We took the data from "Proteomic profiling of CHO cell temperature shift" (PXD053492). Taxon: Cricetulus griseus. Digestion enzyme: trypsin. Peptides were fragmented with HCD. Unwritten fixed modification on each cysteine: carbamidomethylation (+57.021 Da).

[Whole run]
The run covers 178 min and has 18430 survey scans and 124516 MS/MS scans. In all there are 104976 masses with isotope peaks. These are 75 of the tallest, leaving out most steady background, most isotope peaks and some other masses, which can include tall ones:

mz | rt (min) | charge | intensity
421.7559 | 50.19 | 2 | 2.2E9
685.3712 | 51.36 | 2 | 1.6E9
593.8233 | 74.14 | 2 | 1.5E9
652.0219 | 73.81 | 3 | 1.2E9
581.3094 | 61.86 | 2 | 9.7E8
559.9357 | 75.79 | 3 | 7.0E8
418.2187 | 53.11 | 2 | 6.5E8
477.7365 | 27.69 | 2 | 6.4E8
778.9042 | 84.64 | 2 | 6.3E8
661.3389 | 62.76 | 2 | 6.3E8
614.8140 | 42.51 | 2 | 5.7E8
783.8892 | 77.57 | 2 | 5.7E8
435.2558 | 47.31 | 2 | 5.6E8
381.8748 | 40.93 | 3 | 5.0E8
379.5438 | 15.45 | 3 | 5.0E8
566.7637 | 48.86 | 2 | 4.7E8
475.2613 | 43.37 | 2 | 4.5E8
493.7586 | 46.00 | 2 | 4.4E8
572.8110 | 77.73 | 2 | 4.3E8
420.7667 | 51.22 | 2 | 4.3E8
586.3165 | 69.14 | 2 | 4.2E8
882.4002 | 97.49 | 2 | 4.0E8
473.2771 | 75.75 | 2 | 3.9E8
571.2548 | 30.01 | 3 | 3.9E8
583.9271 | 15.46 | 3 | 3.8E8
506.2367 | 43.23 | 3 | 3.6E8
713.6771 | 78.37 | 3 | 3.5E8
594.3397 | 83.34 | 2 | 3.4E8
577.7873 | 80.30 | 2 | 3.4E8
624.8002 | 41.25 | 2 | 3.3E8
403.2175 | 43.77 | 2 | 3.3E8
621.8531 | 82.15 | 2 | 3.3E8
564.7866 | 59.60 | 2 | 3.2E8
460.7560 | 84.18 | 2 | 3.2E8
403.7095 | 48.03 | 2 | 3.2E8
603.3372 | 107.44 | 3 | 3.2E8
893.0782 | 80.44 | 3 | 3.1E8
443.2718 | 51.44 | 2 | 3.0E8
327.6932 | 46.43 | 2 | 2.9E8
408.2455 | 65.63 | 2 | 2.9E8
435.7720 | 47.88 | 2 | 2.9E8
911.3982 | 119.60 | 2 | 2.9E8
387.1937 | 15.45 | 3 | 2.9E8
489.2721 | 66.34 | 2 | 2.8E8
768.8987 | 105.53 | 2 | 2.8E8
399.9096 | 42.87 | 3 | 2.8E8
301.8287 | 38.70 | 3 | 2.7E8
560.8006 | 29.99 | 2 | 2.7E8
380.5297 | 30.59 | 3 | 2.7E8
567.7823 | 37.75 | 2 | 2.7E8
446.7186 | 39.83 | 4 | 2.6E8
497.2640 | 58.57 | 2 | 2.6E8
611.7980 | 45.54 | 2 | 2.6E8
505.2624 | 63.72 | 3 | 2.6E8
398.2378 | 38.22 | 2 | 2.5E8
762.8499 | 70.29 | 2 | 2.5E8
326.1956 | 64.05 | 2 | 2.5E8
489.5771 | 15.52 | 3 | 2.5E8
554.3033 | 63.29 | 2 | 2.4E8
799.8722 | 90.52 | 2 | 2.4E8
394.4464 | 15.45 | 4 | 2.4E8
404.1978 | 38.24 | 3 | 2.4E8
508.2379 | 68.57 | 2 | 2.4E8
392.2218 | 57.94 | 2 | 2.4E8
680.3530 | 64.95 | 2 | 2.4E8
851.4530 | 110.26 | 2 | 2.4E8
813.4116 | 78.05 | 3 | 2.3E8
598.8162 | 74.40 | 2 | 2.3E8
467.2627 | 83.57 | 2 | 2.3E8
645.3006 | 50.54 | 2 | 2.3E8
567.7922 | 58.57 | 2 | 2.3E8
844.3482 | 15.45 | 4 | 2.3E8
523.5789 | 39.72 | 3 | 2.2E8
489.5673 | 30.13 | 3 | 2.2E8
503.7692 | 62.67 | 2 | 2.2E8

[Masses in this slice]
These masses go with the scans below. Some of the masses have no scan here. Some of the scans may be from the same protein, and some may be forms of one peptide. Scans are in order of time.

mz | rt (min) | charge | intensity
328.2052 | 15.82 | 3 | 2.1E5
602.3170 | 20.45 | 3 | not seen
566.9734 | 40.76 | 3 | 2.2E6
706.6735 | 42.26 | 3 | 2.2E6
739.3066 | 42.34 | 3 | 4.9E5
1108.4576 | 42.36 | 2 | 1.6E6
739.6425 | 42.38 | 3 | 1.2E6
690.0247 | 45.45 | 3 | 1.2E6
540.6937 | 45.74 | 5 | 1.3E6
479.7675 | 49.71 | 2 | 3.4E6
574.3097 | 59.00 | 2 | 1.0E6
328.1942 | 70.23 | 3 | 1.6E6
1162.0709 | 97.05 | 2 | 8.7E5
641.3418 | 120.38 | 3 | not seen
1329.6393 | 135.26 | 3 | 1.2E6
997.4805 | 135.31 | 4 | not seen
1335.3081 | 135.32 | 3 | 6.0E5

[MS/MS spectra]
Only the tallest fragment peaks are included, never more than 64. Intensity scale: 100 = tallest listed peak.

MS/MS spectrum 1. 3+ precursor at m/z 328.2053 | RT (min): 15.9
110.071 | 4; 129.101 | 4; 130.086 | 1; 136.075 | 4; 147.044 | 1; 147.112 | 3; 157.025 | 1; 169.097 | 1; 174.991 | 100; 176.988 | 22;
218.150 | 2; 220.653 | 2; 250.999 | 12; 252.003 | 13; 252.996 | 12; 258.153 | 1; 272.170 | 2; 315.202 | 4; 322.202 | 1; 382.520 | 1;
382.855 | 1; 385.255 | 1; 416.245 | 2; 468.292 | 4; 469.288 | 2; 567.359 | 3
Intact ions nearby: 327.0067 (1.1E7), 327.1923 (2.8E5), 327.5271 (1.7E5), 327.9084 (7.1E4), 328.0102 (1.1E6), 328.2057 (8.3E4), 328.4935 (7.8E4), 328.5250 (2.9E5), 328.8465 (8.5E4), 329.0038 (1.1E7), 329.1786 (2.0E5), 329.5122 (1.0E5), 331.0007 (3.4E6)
ID: TRPIVTPAK (0.90)
Labelled peaks: {"129.10": "y(1)-H2O", "130.09": "y(1)-NH3", "147.11": "y(1)", "218.15": "y(2)", "258.15": "b(2)", "315.20": "y(3)", "322.20": "precursor-H2O^3+", "416.25": "y(4)", "468.29": "b(4)", "567.36": "b(5)"}

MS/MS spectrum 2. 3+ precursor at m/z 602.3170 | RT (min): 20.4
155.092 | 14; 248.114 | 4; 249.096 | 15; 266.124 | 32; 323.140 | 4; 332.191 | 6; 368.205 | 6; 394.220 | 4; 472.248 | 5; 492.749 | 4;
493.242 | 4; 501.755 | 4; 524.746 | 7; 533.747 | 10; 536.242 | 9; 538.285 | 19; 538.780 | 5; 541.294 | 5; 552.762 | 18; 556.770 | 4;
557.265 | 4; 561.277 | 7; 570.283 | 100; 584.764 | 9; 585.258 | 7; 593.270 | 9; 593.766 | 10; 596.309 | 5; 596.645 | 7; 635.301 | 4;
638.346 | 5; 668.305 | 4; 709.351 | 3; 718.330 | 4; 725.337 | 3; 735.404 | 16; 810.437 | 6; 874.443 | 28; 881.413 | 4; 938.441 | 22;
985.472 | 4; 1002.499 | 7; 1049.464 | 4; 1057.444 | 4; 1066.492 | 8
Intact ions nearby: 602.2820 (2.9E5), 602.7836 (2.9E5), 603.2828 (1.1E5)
ID: EADSKPVSQKPPPPAEK (0.90)
Labelled peaks: {"266.12": "b(5)^2+", "368.21": "y(7)^2+", "541.29": "y(5)", "596.31": "precursor-H2O^3+", "596.65": "precursor-NH3^3+", "638.35": "y(6)", "709.35": "b(7)-H2O", "735.40": "y(7)"}

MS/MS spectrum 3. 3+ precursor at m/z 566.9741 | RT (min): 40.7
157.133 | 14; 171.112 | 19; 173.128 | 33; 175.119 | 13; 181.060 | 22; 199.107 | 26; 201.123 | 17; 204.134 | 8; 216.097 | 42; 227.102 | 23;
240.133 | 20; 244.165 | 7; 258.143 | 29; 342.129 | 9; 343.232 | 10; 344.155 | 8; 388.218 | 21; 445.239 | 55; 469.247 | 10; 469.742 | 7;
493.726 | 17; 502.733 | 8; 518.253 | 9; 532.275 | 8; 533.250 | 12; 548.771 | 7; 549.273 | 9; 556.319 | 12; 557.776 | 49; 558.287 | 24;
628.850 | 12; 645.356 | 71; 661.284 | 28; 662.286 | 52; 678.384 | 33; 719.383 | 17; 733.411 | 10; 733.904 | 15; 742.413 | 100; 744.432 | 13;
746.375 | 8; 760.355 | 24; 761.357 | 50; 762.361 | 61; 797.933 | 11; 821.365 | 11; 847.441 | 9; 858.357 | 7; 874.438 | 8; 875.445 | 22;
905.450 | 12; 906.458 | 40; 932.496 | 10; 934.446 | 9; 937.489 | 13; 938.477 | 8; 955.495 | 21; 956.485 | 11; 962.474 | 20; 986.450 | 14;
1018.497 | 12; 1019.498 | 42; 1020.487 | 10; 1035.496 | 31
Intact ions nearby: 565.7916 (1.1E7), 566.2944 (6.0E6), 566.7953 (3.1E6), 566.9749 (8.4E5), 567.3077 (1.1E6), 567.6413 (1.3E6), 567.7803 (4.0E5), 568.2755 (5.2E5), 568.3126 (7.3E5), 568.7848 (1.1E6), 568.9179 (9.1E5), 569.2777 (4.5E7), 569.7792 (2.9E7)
ID: SQQVRPASTVSLGPSGK (0.99)
Labelled peaks: {"204.13": "y(2)", "216.10": "b(2)", "240.13": "int SLG-H2O", "258.14": "int SLG", "344.16": "b(3)", "388.22": "y(4)", "445.24": "y(5)", "469.25": "b(9)-H2O^2+", "469.74": "b(9)-NH3^2+", "628.85": "y(13)^2+", "645.36": "y(7)", "678.38": "y(14)^2+", "733.41": "y(15)-H2O^2+", "733.90": "y(15)-NH3^2+", "742.41": "y(15)^2+", "797.93": "y(16)-NH3^2+", "932.50": "y(10)", "937.49": "b(9)-H2O", "955.50": "b(9)"}

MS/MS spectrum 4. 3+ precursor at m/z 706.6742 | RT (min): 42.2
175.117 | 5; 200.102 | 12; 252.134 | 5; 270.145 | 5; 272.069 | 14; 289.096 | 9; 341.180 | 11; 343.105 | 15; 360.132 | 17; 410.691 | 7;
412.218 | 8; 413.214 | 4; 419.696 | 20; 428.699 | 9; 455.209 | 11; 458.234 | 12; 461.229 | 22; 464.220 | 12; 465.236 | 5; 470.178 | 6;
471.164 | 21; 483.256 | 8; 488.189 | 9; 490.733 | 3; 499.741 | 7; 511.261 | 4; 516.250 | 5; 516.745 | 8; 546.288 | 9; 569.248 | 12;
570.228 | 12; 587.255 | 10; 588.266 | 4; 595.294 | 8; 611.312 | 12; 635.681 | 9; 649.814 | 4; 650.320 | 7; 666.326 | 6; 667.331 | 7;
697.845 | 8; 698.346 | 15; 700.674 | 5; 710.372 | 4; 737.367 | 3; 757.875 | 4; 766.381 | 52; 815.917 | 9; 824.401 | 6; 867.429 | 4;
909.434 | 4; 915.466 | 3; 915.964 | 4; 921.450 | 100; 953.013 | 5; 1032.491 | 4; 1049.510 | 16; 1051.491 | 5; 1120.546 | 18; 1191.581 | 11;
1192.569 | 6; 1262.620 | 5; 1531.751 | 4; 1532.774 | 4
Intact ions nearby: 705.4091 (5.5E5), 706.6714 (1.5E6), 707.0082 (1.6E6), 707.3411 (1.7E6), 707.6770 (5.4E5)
ID: QCAQVPTAAAAQPSAAHGPER (0.99)
Labelled peaks: {"175.12": "y(1)", "200.10": "int AQ", "252.13": "int PTA-H2O", "270.15": "int PTA", "272.07": "b(2)-NH3", "289.10": "b(2)", "341.18": "int PTAA", "343.11": "b(3)-NH3", "360.13": "b(3)", "412.22": "int PTAAA", "458.23": "y(4)", "461.23": "y(9)^2+", "470.18": "b(4)-H2O", "471.16": "b(4)-NH3", "483.26": "int PTAAAA", "488.19": "b(4)", "516.25": "y(10)-H2O^2+", "516.75": "y(10)-NH3^2+", "569.25": "b(5)-H2O", "570.23": "b(5)-NH3", "587.26": "b(5)", "595.29": "y(5)", "666.33": "y(6)", "667.33": "y(14)^2+", "700.67": "precursor-H2O^3+", "737.37": "y(7)", "757.88": "y(16)-NH3^2+", "766.38": "y(16)^2+", "815.92": "y(17)^2+", "824.40": "y(8)", "915.47": "y(19)^2+", "915.96": "y(19)^2+ isotope", "921.45": "y(9)", "1032.49": "y(10)-NH3", "1049.51": "y(10)", "1051.49": "b(11)-H2O", "1120.55": "y(11)", "1191.58": "y(12)", "1262.62": "y(13)", "1531.75": "y(16)"}

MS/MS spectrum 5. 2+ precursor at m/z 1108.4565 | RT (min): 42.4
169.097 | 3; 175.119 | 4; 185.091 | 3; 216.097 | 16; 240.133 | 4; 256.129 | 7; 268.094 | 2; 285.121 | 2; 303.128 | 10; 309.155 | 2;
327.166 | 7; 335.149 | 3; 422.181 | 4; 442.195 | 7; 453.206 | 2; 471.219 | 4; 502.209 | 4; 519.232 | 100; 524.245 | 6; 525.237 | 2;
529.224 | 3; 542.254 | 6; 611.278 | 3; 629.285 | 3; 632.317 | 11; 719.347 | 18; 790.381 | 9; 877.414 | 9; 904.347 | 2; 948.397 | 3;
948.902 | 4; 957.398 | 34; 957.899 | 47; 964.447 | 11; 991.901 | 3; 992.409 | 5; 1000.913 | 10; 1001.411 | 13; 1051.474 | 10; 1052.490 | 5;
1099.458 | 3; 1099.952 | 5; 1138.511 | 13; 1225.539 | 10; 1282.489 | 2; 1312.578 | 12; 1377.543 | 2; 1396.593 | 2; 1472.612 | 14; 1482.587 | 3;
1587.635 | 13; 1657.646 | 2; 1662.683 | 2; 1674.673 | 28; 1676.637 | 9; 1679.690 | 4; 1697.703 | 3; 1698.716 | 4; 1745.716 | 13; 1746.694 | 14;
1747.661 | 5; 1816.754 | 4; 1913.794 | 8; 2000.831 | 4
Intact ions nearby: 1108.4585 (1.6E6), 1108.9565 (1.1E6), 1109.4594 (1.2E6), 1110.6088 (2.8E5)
ID: SQSPAASDCSSSSSSASLPSCR (0.99)
Labelled peaks: {"169.10": "int PA", "175.12": "y(1)", "185.09": "int SP", "216.10": "b(2)", "240.13": "int PAA", "256.13": "int SPA", "285.12": "b(3)-H2O", "303.13": "b(3)", "327.17": "int SPAA", "335.15": "y(2)", "422.18": "y(3)", "442.20": "int PAASD", "453.21": "b(5)-H2O", "471.22": "b(5)", "502.21": "y(4)-NH3", "519.23": "y(4)", "524.25": "b(6)-H2O", "525.24": "b(6)-NH3", "542.25": "b(6)", "611.28": "b(7)-H2O", "629.29": "b(7)", "632.32": "y(5)", "719.35": "y(6)", "790.38": "y(7)", "877.41": "y(8)", "904.35": "b(9)", "948.40": "y(19)-H2O^2+", "948.90": "y(19)-NH3^2+", "957.40": "y(19)^2+", "957.90": "y(19)^2+ isotope", "964.45": "y(9)", "991.90": "y(20)-H2O^2+", "992.41": "y(20)-NH3^2+", "1000.91": "y(20)^2+", "1001.41": "y(20)^2+ isotope", "1051.47": "y(10)", "1099.46": "precursor-H2O^2+", "1099.95": "precursor-NH3^2+", "1138.51": "y(11)", "1225.54": "y(12)", "1312.58": "y(13)", "1472.61": "y(14)", "1587.64": "y(15)", "1657.65": "y(16)-NH3", "1674.67": "y(16)", "1679.69": "b(18)-H2O", "1697.70": "b(18)", "1698.72": "b(18) isotope", "1745.72": "y(17)", "1816.75": "y(18)", "1913.79": "y(19)", "2000.83": "y(20)"}

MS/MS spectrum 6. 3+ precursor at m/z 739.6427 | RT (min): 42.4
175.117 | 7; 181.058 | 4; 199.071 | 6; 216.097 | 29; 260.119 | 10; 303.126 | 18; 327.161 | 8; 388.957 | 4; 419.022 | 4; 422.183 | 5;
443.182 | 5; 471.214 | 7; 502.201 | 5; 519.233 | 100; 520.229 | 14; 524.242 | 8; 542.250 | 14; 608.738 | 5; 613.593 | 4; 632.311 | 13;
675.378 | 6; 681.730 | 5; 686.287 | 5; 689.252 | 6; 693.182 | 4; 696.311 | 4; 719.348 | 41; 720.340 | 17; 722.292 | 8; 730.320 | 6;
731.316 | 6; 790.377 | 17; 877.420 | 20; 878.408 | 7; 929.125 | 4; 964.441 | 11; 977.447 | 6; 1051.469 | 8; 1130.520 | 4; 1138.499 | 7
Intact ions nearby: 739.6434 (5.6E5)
ID: SQSPAASDCSSSSSSASLPSCR picked at isotope +1 (0.99)
Labelled peaks: {"175.12": "y(1)", "199.07": "b(2)-NH3", "216.10": "b(2)", "260.12": "y(4)^2+", "303.13": "b(3)", "327.16": "int SPAA", "422.18": "y(3)", "471.21": "b(5)", "502.20": "y(4)-NH3", "519.23": "y(4)", "524.24": "b(6)-H2O", "542.25": "b(6)", "632.31": "y(5)", "719.35": "y(6)", "790.38": "y(7)", "877.42": "y(8)", "964.44": "y(9)", "1051.47": "y(10)", "1138.50": "y(11)"}

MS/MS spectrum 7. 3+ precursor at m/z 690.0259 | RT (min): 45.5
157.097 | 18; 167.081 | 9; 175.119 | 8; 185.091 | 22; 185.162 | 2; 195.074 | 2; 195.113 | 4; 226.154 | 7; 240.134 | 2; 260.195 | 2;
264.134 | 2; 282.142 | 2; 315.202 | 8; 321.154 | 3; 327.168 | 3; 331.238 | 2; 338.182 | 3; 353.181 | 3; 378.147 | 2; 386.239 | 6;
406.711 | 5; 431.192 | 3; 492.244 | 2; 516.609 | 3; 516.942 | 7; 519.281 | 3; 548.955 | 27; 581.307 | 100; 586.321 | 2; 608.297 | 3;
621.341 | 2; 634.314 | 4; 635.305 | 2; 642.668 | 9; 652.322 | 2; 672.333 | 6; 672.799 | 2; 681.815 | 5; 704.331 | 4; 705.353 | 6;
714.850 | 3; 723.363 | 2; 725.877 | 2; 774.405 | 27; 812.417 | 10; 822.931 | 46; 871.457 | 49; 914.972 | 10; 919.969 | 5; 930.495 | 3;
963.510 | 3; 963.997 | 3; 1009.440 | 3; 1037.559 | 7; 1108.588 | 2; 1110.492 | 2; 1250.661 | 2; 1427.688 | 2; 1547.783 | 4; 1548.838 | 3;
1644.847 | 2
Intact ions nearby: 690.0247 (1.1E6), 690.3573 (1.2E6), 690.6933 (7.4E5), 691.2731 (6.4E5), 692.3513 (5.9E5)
ID: AAPSPPPAEAAAPKPEAEAPAK (0.99)
Labelled peaks: {"157.10": "int PS-CO", "167.08": "int PS-H2O", "185.09": "int PS", "195.11": "int PP", "226.15": "int PK", "240.13": "b(3)", "264.13": "int PSP-H2O", "282.14": "int PSP", "315.20": "y(3)", "327.17": "b(4)", "353.18": "int APSP", "386.24": "y(4)", "406.71": "y(8)^2+", "492.24": "int PPPAE", "519.28": "y(10)^2+", "581.31": "y(12)-H2O^2+", "586.32": "y(6)", "642.67": "y(20)^3+", "725.88": "y(15)^2+", "774.41": "y(16)^2+", "812.42": "y(8)", "822.93": "y(17)^2+", "871.46": "y(18)^2+", "914.97": "y(19)^2+", "963.51": "y(20)^2+", "1037.56": "y(10)", "1108.59": "y(11)", "1250.66": "y(13)", "1644.85": "y(17)"}

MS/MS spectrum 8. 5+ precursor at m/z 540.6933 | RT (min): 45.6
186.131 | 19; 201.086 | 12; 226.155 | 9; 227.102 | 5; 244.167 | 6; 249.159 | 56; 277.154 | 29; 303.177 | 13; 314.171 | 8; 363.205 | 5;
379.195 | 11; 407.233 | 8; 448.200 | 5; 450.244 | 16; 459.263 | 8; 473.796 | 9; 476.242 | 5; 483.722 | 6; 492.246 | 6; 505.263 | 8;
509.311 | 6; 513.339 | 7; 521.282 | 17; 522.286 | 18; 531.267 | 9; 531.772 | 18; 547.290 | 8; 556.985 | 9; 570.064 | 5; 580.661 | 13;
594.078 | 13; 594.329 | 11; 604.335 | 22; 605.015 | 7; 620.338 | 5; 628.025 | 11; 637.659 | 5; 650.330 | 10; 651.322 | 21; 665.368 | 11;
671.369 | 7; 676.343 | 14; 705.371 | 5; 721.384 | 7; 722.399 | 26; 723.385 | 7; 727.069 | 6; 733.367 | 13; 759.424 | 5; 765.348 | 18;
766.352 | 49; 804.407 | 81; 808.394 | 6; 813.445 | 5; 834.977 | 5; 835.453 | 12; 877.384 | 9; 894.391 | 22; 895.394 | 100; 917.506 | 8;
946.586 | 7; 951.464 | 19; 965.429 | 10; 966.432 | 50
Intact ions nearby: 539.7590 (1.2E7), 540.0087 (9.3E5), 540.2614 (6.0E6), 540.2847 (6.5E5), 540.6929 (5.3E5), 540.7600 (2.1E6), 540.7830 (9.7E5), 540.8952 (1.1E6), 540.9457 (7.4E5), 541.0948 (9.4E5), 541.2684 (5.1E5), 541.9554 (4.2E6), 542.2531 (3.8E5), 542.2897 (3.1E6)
Relative to scan 7, this peptide measures about 631.37 Da heavier. Shifted by that mass, divided by the ion's charge: that scan's y(3) to 946.59 (y(9) here), y(8)^2+ to 722.40 (y(14)^2+ here), y(10)^2+ to 834.98 (y(16)^2+ here).
ID: AAPSPPPAEAAAPKPEAEAPAKHPGVLK (0.90)
Labelled peaks: {"473.80": "y(9)^2+", "509.31": "y(10)^2+", "513.34": "y(5)", "521.28": "b(6)", "556.99": "y(16)^3+", "580.66": "y(17)^3+", "604.34": "y(18)^3+", "628.03": "y(19)^3+", "665.37": "y(13)-NH3^2+", "722.40": "y(14)^2+", "727.07": "y(22)^3+", "733.37": "b(16)-NH3^2+", "759.42": "y(23)^3+", "834.98": "y(16)^2+", "946.59": "y(9)"}
Probably co-isolated: LAEDEAFQR/2 at m/z 539.76, with y(2) 303.18, b(3) 314.17, y(3) 450.24, y(5) 650.33, y(7) 894.39, y(8) 965.43

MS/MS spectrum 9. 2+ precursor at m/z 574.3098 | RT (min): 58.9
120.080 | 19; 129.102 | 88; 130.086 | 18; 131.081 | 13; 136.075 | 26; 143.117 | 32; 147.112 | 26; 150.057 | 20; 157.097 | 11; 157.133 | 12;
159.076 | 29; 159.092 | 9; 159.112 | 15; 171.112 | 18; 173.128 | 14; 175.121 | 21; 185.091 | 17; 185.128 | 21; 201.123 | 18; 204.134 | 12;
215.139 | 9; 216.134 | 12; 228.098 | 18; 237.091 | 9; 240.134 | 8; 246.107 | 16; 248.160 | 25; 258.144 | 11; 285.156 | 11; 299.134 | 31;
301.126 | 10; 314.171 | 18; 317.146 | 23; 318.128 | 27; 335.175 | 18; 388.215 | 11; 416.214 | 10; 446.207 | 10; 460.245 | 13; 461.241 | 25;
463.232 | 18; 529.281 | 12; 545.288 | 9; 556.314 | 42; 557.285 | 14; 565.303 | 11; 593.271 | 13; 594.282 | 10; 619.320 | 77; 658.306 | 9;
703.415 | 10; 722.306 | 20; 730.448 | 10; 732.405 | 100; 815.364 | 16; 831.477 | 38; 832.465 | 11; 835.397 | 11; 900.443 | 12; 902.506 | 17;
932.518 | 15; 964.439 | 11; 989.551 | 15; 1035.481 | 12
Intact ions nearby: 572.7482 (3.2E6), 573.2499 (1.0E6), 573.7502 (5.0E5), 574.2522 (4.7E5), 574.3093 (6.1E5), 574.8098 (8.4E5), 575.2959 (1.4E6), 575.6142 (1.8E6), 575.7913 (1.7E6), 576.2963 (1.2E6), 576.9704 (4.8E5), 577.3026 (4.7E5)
ID: TGSAVLGVQMGK (0.99)
Labelled peaks: {"129.10": "y(1)-H2O", "130.09": "y(1)-NH3", "131.08": "a(2)", "147.11": "y(1)", "159.08": "b(2)", "204.13": "y(2)", "228.10": "b(3)-H2O", "240.13": "int SAV-H2O", "246.11": "b(3)", "258.14": "int SAV", "285.16": "int GVQ", "299.13": "b(4)-H2O", "317.15": "b(4)", "335.18": "y(3)", "388.22": "a(5)", "416.21": "b(5)", "446.21": "y(4)-NH3", "463.23": "y(4)", "565.30": "precursor-H2O^2+", "619.32": "y(6)", "732.41": "y(7)", "831.48": "y(8)", "902.51": "y(9)", "989.55": "y(10)"}

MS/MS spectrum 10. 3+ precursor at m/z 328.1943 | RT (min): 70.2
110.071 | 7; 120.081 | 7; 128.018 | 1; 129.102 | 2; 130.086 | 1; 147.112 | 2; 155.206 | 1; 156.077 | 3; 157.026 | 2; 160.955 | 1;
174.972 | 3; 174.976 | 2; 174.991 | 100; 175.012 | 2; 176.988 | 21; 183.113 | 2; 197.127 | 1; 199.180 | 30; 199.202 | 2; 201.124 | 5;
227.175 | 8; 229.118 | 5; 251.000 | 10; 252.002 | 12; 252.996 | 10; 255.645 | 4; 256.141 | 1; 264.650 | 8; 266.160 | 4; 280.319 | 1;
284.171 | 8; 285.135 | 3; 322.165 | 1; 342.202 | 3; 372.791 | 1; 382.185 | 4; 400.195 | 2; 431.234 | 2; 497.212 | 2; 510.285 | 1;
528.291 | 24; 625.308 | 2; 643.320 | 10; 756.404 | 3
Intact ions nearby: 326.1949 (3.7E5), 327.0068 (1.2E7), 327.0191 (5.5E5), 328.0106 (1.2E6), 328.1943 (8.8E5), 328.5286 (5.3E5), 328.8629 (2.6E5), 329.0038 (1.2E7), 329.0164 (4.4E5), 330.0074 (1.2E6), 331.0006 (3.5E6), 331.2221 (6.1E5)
ID: unknown

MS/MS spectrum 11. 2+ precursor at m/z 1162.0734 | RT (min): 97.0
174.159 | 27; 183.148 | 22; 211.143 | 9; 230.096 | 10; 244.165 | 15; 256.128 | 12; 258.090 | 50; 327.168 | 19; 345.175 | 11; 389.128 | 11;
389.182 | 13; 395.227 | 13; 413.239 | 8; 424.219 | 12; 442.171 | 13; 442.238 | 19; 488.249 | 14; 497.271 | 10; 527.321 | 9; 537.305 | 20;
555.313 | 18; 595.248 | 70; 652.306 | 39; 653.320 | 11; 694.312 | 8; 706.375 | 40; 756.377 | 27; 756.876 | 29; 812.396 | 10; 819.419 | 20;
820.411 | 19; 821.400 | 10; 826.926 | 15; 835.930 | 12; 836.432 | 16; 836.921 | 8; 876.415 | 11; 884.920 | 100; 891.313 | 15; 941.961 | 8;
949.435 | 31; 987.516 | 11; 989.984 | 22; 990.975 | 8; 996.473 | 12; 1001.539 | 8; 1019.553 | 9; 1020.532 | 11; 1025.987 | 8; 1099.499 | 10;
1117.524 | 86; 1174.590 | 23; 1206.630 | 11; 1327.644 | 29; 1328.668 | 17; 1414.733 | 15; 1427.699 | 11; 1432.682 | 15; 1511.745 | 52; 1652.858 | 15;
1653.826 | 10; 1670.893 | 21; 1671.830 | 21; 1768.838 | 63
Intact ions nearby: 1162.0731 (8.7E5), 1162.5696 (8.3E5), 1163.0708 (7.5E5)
ID: VSSAPIPCPSPIPAPSAVPSS[Phospho]PK (0.75); alternatively VSSAPIPCPSPIPAPSAVPS[Phospho]SPK (0.15)
The site of the modification is ambiguous.
Labelled peaks, taking the likeliest candidate: {"183.15": "int PI-CO", "211.14": "int PI", "230.10": "int PC-CO", "244.17": "y(2)", "256.13": "b(3)-H2O", "258.09": "int PC", "327.17": "b(4)-H2O", "345.18": "b(4)", "395.23": "int PSPI", "424.22": "b(5)-H2O", "497.27": "y(5)-H3PO4", "527.32": "a(6)", "537.31": "b(6)-H2O", "555.31": "b(6)", "595.25": "y(5)", "652.31": "int PIPCPS", "694.31": "y(6)", "756.38": "y(15)^2+", "756.88": "y(15)^2+ isotope", "812.40": "b(8)", "835.93": "y(17)-H3PO4^2+", "836.43": "y(17)-H3PO4^2+ isotope", "876.42": "y(17)-NH3^2+", "884.92": "y(17)^2+", "949.44": "y(9)", "989.98": "y(19)^2+", "996.47": "b(10)", "1019.55": "y(11)-H3PO4", "1117.52": "y(11)", "1511.75": "y(15)", "1768.84": "y(17)"}

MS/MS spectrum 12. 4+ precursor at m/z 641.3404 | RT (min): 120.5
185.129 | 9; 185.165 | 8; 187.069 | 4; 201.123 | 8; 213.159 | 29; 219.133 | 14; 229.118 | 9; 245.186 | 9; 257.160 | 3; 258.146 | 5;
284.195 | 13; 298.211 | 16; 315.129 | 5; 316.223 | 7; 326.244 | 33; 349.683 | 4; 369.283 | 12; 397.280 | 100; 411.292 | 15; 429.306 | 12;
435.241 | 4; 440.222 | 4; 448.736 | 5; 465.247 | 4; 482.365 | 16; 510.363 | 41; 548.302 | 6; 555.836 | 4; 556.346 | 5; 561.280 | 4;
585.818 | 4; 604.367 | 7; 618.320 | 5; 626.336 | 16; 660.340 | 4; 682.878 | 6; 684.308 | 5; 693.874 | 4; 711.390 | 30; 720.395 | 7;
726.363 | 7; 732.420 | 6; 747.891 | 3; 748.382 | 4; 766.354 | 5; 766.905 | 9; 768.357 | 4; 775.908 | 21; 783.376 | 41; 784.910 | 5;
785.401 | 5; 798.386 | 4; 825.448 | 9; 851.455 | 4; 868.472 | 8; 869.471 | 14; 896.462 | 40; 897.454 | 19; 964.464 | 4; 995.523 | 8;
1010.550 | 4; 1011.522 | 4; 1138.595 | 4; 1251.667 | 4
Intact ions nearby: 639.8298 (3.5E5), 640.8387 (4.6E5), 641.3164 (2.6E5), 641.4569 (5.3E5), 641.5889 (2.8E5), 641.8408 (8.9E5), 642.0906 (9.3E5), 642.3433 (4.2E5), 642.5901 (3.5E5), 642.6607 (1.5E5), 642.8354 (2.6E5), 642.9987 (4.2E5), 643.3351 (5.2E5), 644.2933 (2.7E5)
ID: unknown

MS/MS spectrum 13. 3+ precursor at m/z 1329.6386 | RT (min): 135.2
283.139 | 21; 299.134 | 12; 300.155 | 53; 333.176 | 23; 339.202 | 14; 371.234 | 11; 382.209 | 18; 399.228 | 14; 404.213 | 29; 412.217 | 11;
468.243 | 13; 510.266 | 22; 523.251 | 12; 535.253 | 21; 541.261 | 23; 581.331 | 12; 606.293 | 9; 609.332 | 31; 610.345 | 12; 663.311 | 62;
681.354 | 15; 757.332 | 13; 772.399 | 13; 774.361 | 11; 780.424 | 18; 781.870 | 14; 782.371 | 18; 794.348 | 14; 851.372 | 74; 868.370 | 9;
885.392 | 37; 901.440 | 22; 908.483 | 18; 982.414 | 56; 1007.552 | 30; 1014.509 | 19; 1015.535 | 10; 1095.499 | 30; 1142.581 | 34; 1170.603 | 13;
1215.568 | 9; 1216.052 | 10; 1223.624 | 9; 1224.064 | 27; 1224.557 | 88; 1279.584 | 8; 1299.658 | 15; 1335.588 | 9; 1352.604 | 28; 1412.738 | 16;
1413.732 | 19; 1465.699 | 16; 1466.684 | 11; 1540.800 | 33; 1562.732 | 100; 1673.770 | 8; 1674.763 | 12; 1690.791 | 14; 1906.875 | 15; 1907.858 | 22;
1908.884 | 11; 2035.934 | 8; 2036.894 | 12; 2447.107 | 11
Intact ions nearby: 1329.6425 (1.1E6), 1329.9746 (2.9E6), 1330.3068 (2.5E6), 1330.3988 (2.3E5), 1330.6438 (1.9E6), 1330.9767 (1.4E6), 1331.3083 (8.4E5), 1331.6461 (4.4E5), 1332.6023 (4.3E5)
ID: AIDVPGQVQVYELQPSNLESEQPLQEIMGMGAMAADK (0.99)
Labelled peaks: {"283.14": "int PGQ", "299.13": "int PSN", "300.16": "b(3)", "333.18": "y(3)", "339.20": "int LQP", "382.21": "int VPGQ", "399.23": "b(4)", "404.21": "y(4)", "412.22": "int PSNL", "468.24": "int ELQP", "510.27": "int PGQVQ", "535.25": "y(5)", "541.26": "int PSNLE", "581.33": "int PLQEI", "606.29": "y(6)", "609.33": "int PGQVQV", "663.31": "y(7)", "681.35": "b(7)", "780.42": "b(8)", "781.87": "y(15)^2+", "782.37": "y(15)^2+ isotope", "794.35": "y(8)", "851.37": "y(9)", "908.48": "b(9)", "982.41": "y(10)", "1007.55": "b(10)", "1095.50": "y(11)", "1170.60": "b(11)", "1224.06": "y(23)^2+", "1279.58": "y(24)-NH3^2+", "1299.66": "b(12)", "1352.60": "y(13)", "1412.74": "b(13)", "1413.73": "b(13) isotope", "1540.80": "b(14)", "1562.73": "y(15)", "1673.77": "y(16)-NH3", "1674.76": "y(16)-NH3 isotope", "1690.79": "y(16)", "1906.88": "y(18)", "2447.11": "y(23)"}

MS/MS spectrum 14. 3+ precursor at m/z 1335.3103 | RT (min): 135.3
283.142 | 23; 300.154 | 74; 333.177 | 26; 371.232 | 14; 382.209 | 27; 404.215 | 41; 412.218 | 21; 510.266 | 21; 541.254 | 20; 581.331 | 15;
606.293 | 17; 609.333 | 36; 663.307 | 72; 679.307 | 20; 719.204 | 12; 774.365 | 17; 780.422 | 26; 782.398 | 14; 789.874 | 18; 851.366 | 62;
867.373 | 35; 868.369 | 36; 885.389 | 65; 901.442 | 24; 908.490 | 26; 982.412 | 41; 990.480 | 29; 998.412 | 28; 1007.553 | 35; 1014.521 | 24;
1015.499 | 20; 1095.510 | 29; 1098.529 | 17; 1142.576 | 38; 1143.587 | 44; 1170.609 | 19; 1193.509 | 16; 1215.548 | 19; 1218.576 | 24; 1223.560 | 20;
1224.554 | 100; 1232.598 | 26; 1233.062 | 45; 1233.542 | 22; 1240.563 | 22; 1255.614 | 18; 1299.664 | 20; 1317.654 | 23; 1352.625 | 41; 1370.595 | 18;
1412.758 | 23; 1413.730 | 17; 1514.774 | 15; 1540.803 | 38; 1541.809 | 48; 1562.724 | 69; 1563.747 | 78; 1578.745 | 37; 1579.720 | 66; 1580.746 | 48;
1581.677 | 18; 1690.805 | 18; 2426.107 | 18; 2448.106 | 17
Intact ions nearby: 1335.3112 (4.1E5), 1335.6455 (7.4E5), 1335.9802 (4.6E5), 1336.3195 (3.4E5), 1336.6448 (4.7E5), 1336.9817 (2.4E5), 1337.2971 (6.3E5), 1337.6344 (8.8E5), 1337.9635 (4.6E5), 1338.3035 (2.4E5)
ID: AIDVPGQVQVYELQPSNLESEQP[Oxidation]LQEIMGMGAMAADK picked at isotope +1 (0.65); alternatively AIDVPGQVQVYELQP[Oxidation]SNLESEQPLQEIMGMGAMAADK picked at isotope +1 (0.25)
The site of the modification is ambiguous.
Labelled peaks, taking the likeliest candidate: {"283.14": "int PGQ", "300.15": "b(3)", "333.18": "y(3)", "382.21": "int VPGQ", "404.22": "y(4)", "412.22": "int PSNL", "510.27": "int PGQVQ", "606.29": "y(6)", "609.33": "int PGQVQV", "663.31": "y(7)", "780.42": "b(8)", "789.87": "y(15)^2+", "851.37": "y(9)", "908.49": "b(9)", "982.41": "y(10)", "1007.55": "b(10)", "1095.51": "y(11)", "1170.61": "b(11)", "1223.56": "y(23)-NH3^2+", "1224.55": "y(12)", "1299.66": "b(12)", "1352.63": "y(13)", "1412.76": "b(13)", "1540.80": "b(14)", "1541.81": "b(14) isotope", "1578.75": "y(15)"}

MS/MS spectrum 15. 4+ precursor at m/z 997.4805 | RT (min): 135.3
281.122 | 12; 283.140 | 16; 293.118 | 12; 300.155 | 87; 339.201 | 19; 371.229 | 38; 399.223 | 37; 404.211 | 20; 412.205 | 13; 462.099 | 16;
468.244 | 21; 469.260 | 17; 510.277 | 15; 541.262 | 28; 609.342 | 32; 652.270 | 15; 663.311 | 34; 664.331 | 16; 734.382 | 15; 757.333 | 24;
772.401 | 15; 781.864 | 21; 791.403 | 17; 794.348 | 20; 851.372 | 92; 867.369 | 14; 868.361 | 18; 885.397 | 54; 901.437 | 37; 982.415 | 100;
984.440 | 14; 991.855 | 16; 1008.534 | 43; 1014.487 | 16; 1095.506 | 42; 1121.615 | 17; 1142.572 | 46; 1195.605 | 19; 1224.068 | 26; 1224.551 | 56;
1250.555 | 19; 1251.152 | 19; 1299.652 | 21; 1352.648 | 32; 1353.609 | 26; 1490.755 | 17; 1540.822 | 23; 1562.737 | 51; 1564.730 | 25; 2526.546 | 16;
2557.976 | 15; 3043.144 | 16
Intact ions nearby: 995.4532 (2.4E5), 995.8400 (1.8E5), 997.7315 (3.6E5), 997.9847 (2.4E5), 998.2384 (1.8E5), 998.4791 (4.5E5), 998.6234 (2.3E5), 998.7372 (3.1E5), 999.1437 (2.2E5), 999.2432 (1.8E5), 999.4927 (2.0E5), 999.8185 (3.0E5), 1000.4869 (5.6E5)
The same neutral mass as scan 13, in a different charge state and at about the same time. Shared peaks include that scan's y(7), y(8), y(9), y(10), y(11), y(15), y(15)^2+ and y(23)^2+.
ID: AIDVPGQVQVYELQPSNLESEQPLQEIMGMGAMAADK (0.90)
Labelled peaks: {"283.14": "int PGQ", "300.16": "b(3)", "339.20": "int LQP", "371.23": "a(4)", "399.22": "b(4)", "404.21": "y(4)", "468.24": "int ELQP", "541.26": "int PSNLE", "663.31": "y(7)", "664.33": "b(7)-NH3", "781.86": "y(15)^2+", "794.35": "y(8)", "851.37": "y(9)", "982.42": "y(10)", "1095.51": "y(11)", "1224.07": "y(23)^2+", "1224.55": "y(12)", "1299.65": "b(12)", "1540.82": "b(14)", "1562.74": "y(15)"}

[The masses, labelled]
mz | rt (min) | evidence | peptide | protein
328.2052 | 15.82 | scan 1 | TRPIVTPAK | Tcof1
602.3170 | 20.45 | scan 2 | EADSKPVSQKPPPPAEK | Bag3
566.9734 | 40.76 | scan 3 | SQQVRPASTVSLGPSGK | Tcof1
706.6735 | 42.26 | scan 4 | QCAQVPTAAAAQPSAAHGPER | Bag3
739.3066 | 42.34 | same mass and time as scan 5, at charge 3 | SQSPAASDCSSSSSSASLPSCR | Bag3
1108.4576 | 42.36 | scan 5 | SQSPAASDCSSSSSSASLPSCR | Bag3
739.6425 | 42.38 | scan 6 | SQSPAASDCSSSSSSASLPSCR picked at isotope +1 | Bag3
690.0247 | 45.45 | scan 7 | AAPSPPPAEAAAPKPEAEAPAK | Bag3
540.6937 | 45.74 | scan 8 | AAPSPPPAEAAAPKPEAEAPAKHPGVLK | Bag3
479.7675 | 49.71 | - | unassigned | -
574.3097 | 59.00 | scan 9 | TGSAVLGVQMGK | Tcof1
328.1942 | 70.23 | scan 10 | unassigned | -
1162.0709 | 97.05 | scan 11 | VSSAPIPCPSPIPAPSAVPSS[Phospho]PK (site uncertain) | Bag3
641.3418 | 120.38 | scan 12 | unassigned | -
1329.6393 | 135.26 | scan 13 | AIDVPGQVQVYELQPSNLESEQPLQEIMGMGAMAADK | Bag3
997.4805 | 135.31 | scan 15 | AIDVPGQVQVYELQPSNLESEQPLQEIMGMGAMAADK | Bag3
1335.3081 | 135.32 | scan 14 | AIDVPGQVQVYELQPSNLESEQP[Oxidation]LQEIMGMGAMAADK picked at isotope +1 (site uncertain) | Bag3

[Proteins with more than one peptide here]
- Scans 1, 3 and 9: 3 peptides of Treacle protein isoform X2 (Tcof1, A0A9J7GTW8). These scans cover residues 322-330, 442-458 and 468-479 of its 1348 residues.
- Scans 2, 4, 5, 6, 7, 8, 11, 13, 14 and 15: 7 peptides of BAG family molecular chaperone regulator 3 (Bag3, G3ICC2). These scans cover residues 153-195, 343-359, 364-386, 394-421 and 495-531 of its 571 residues.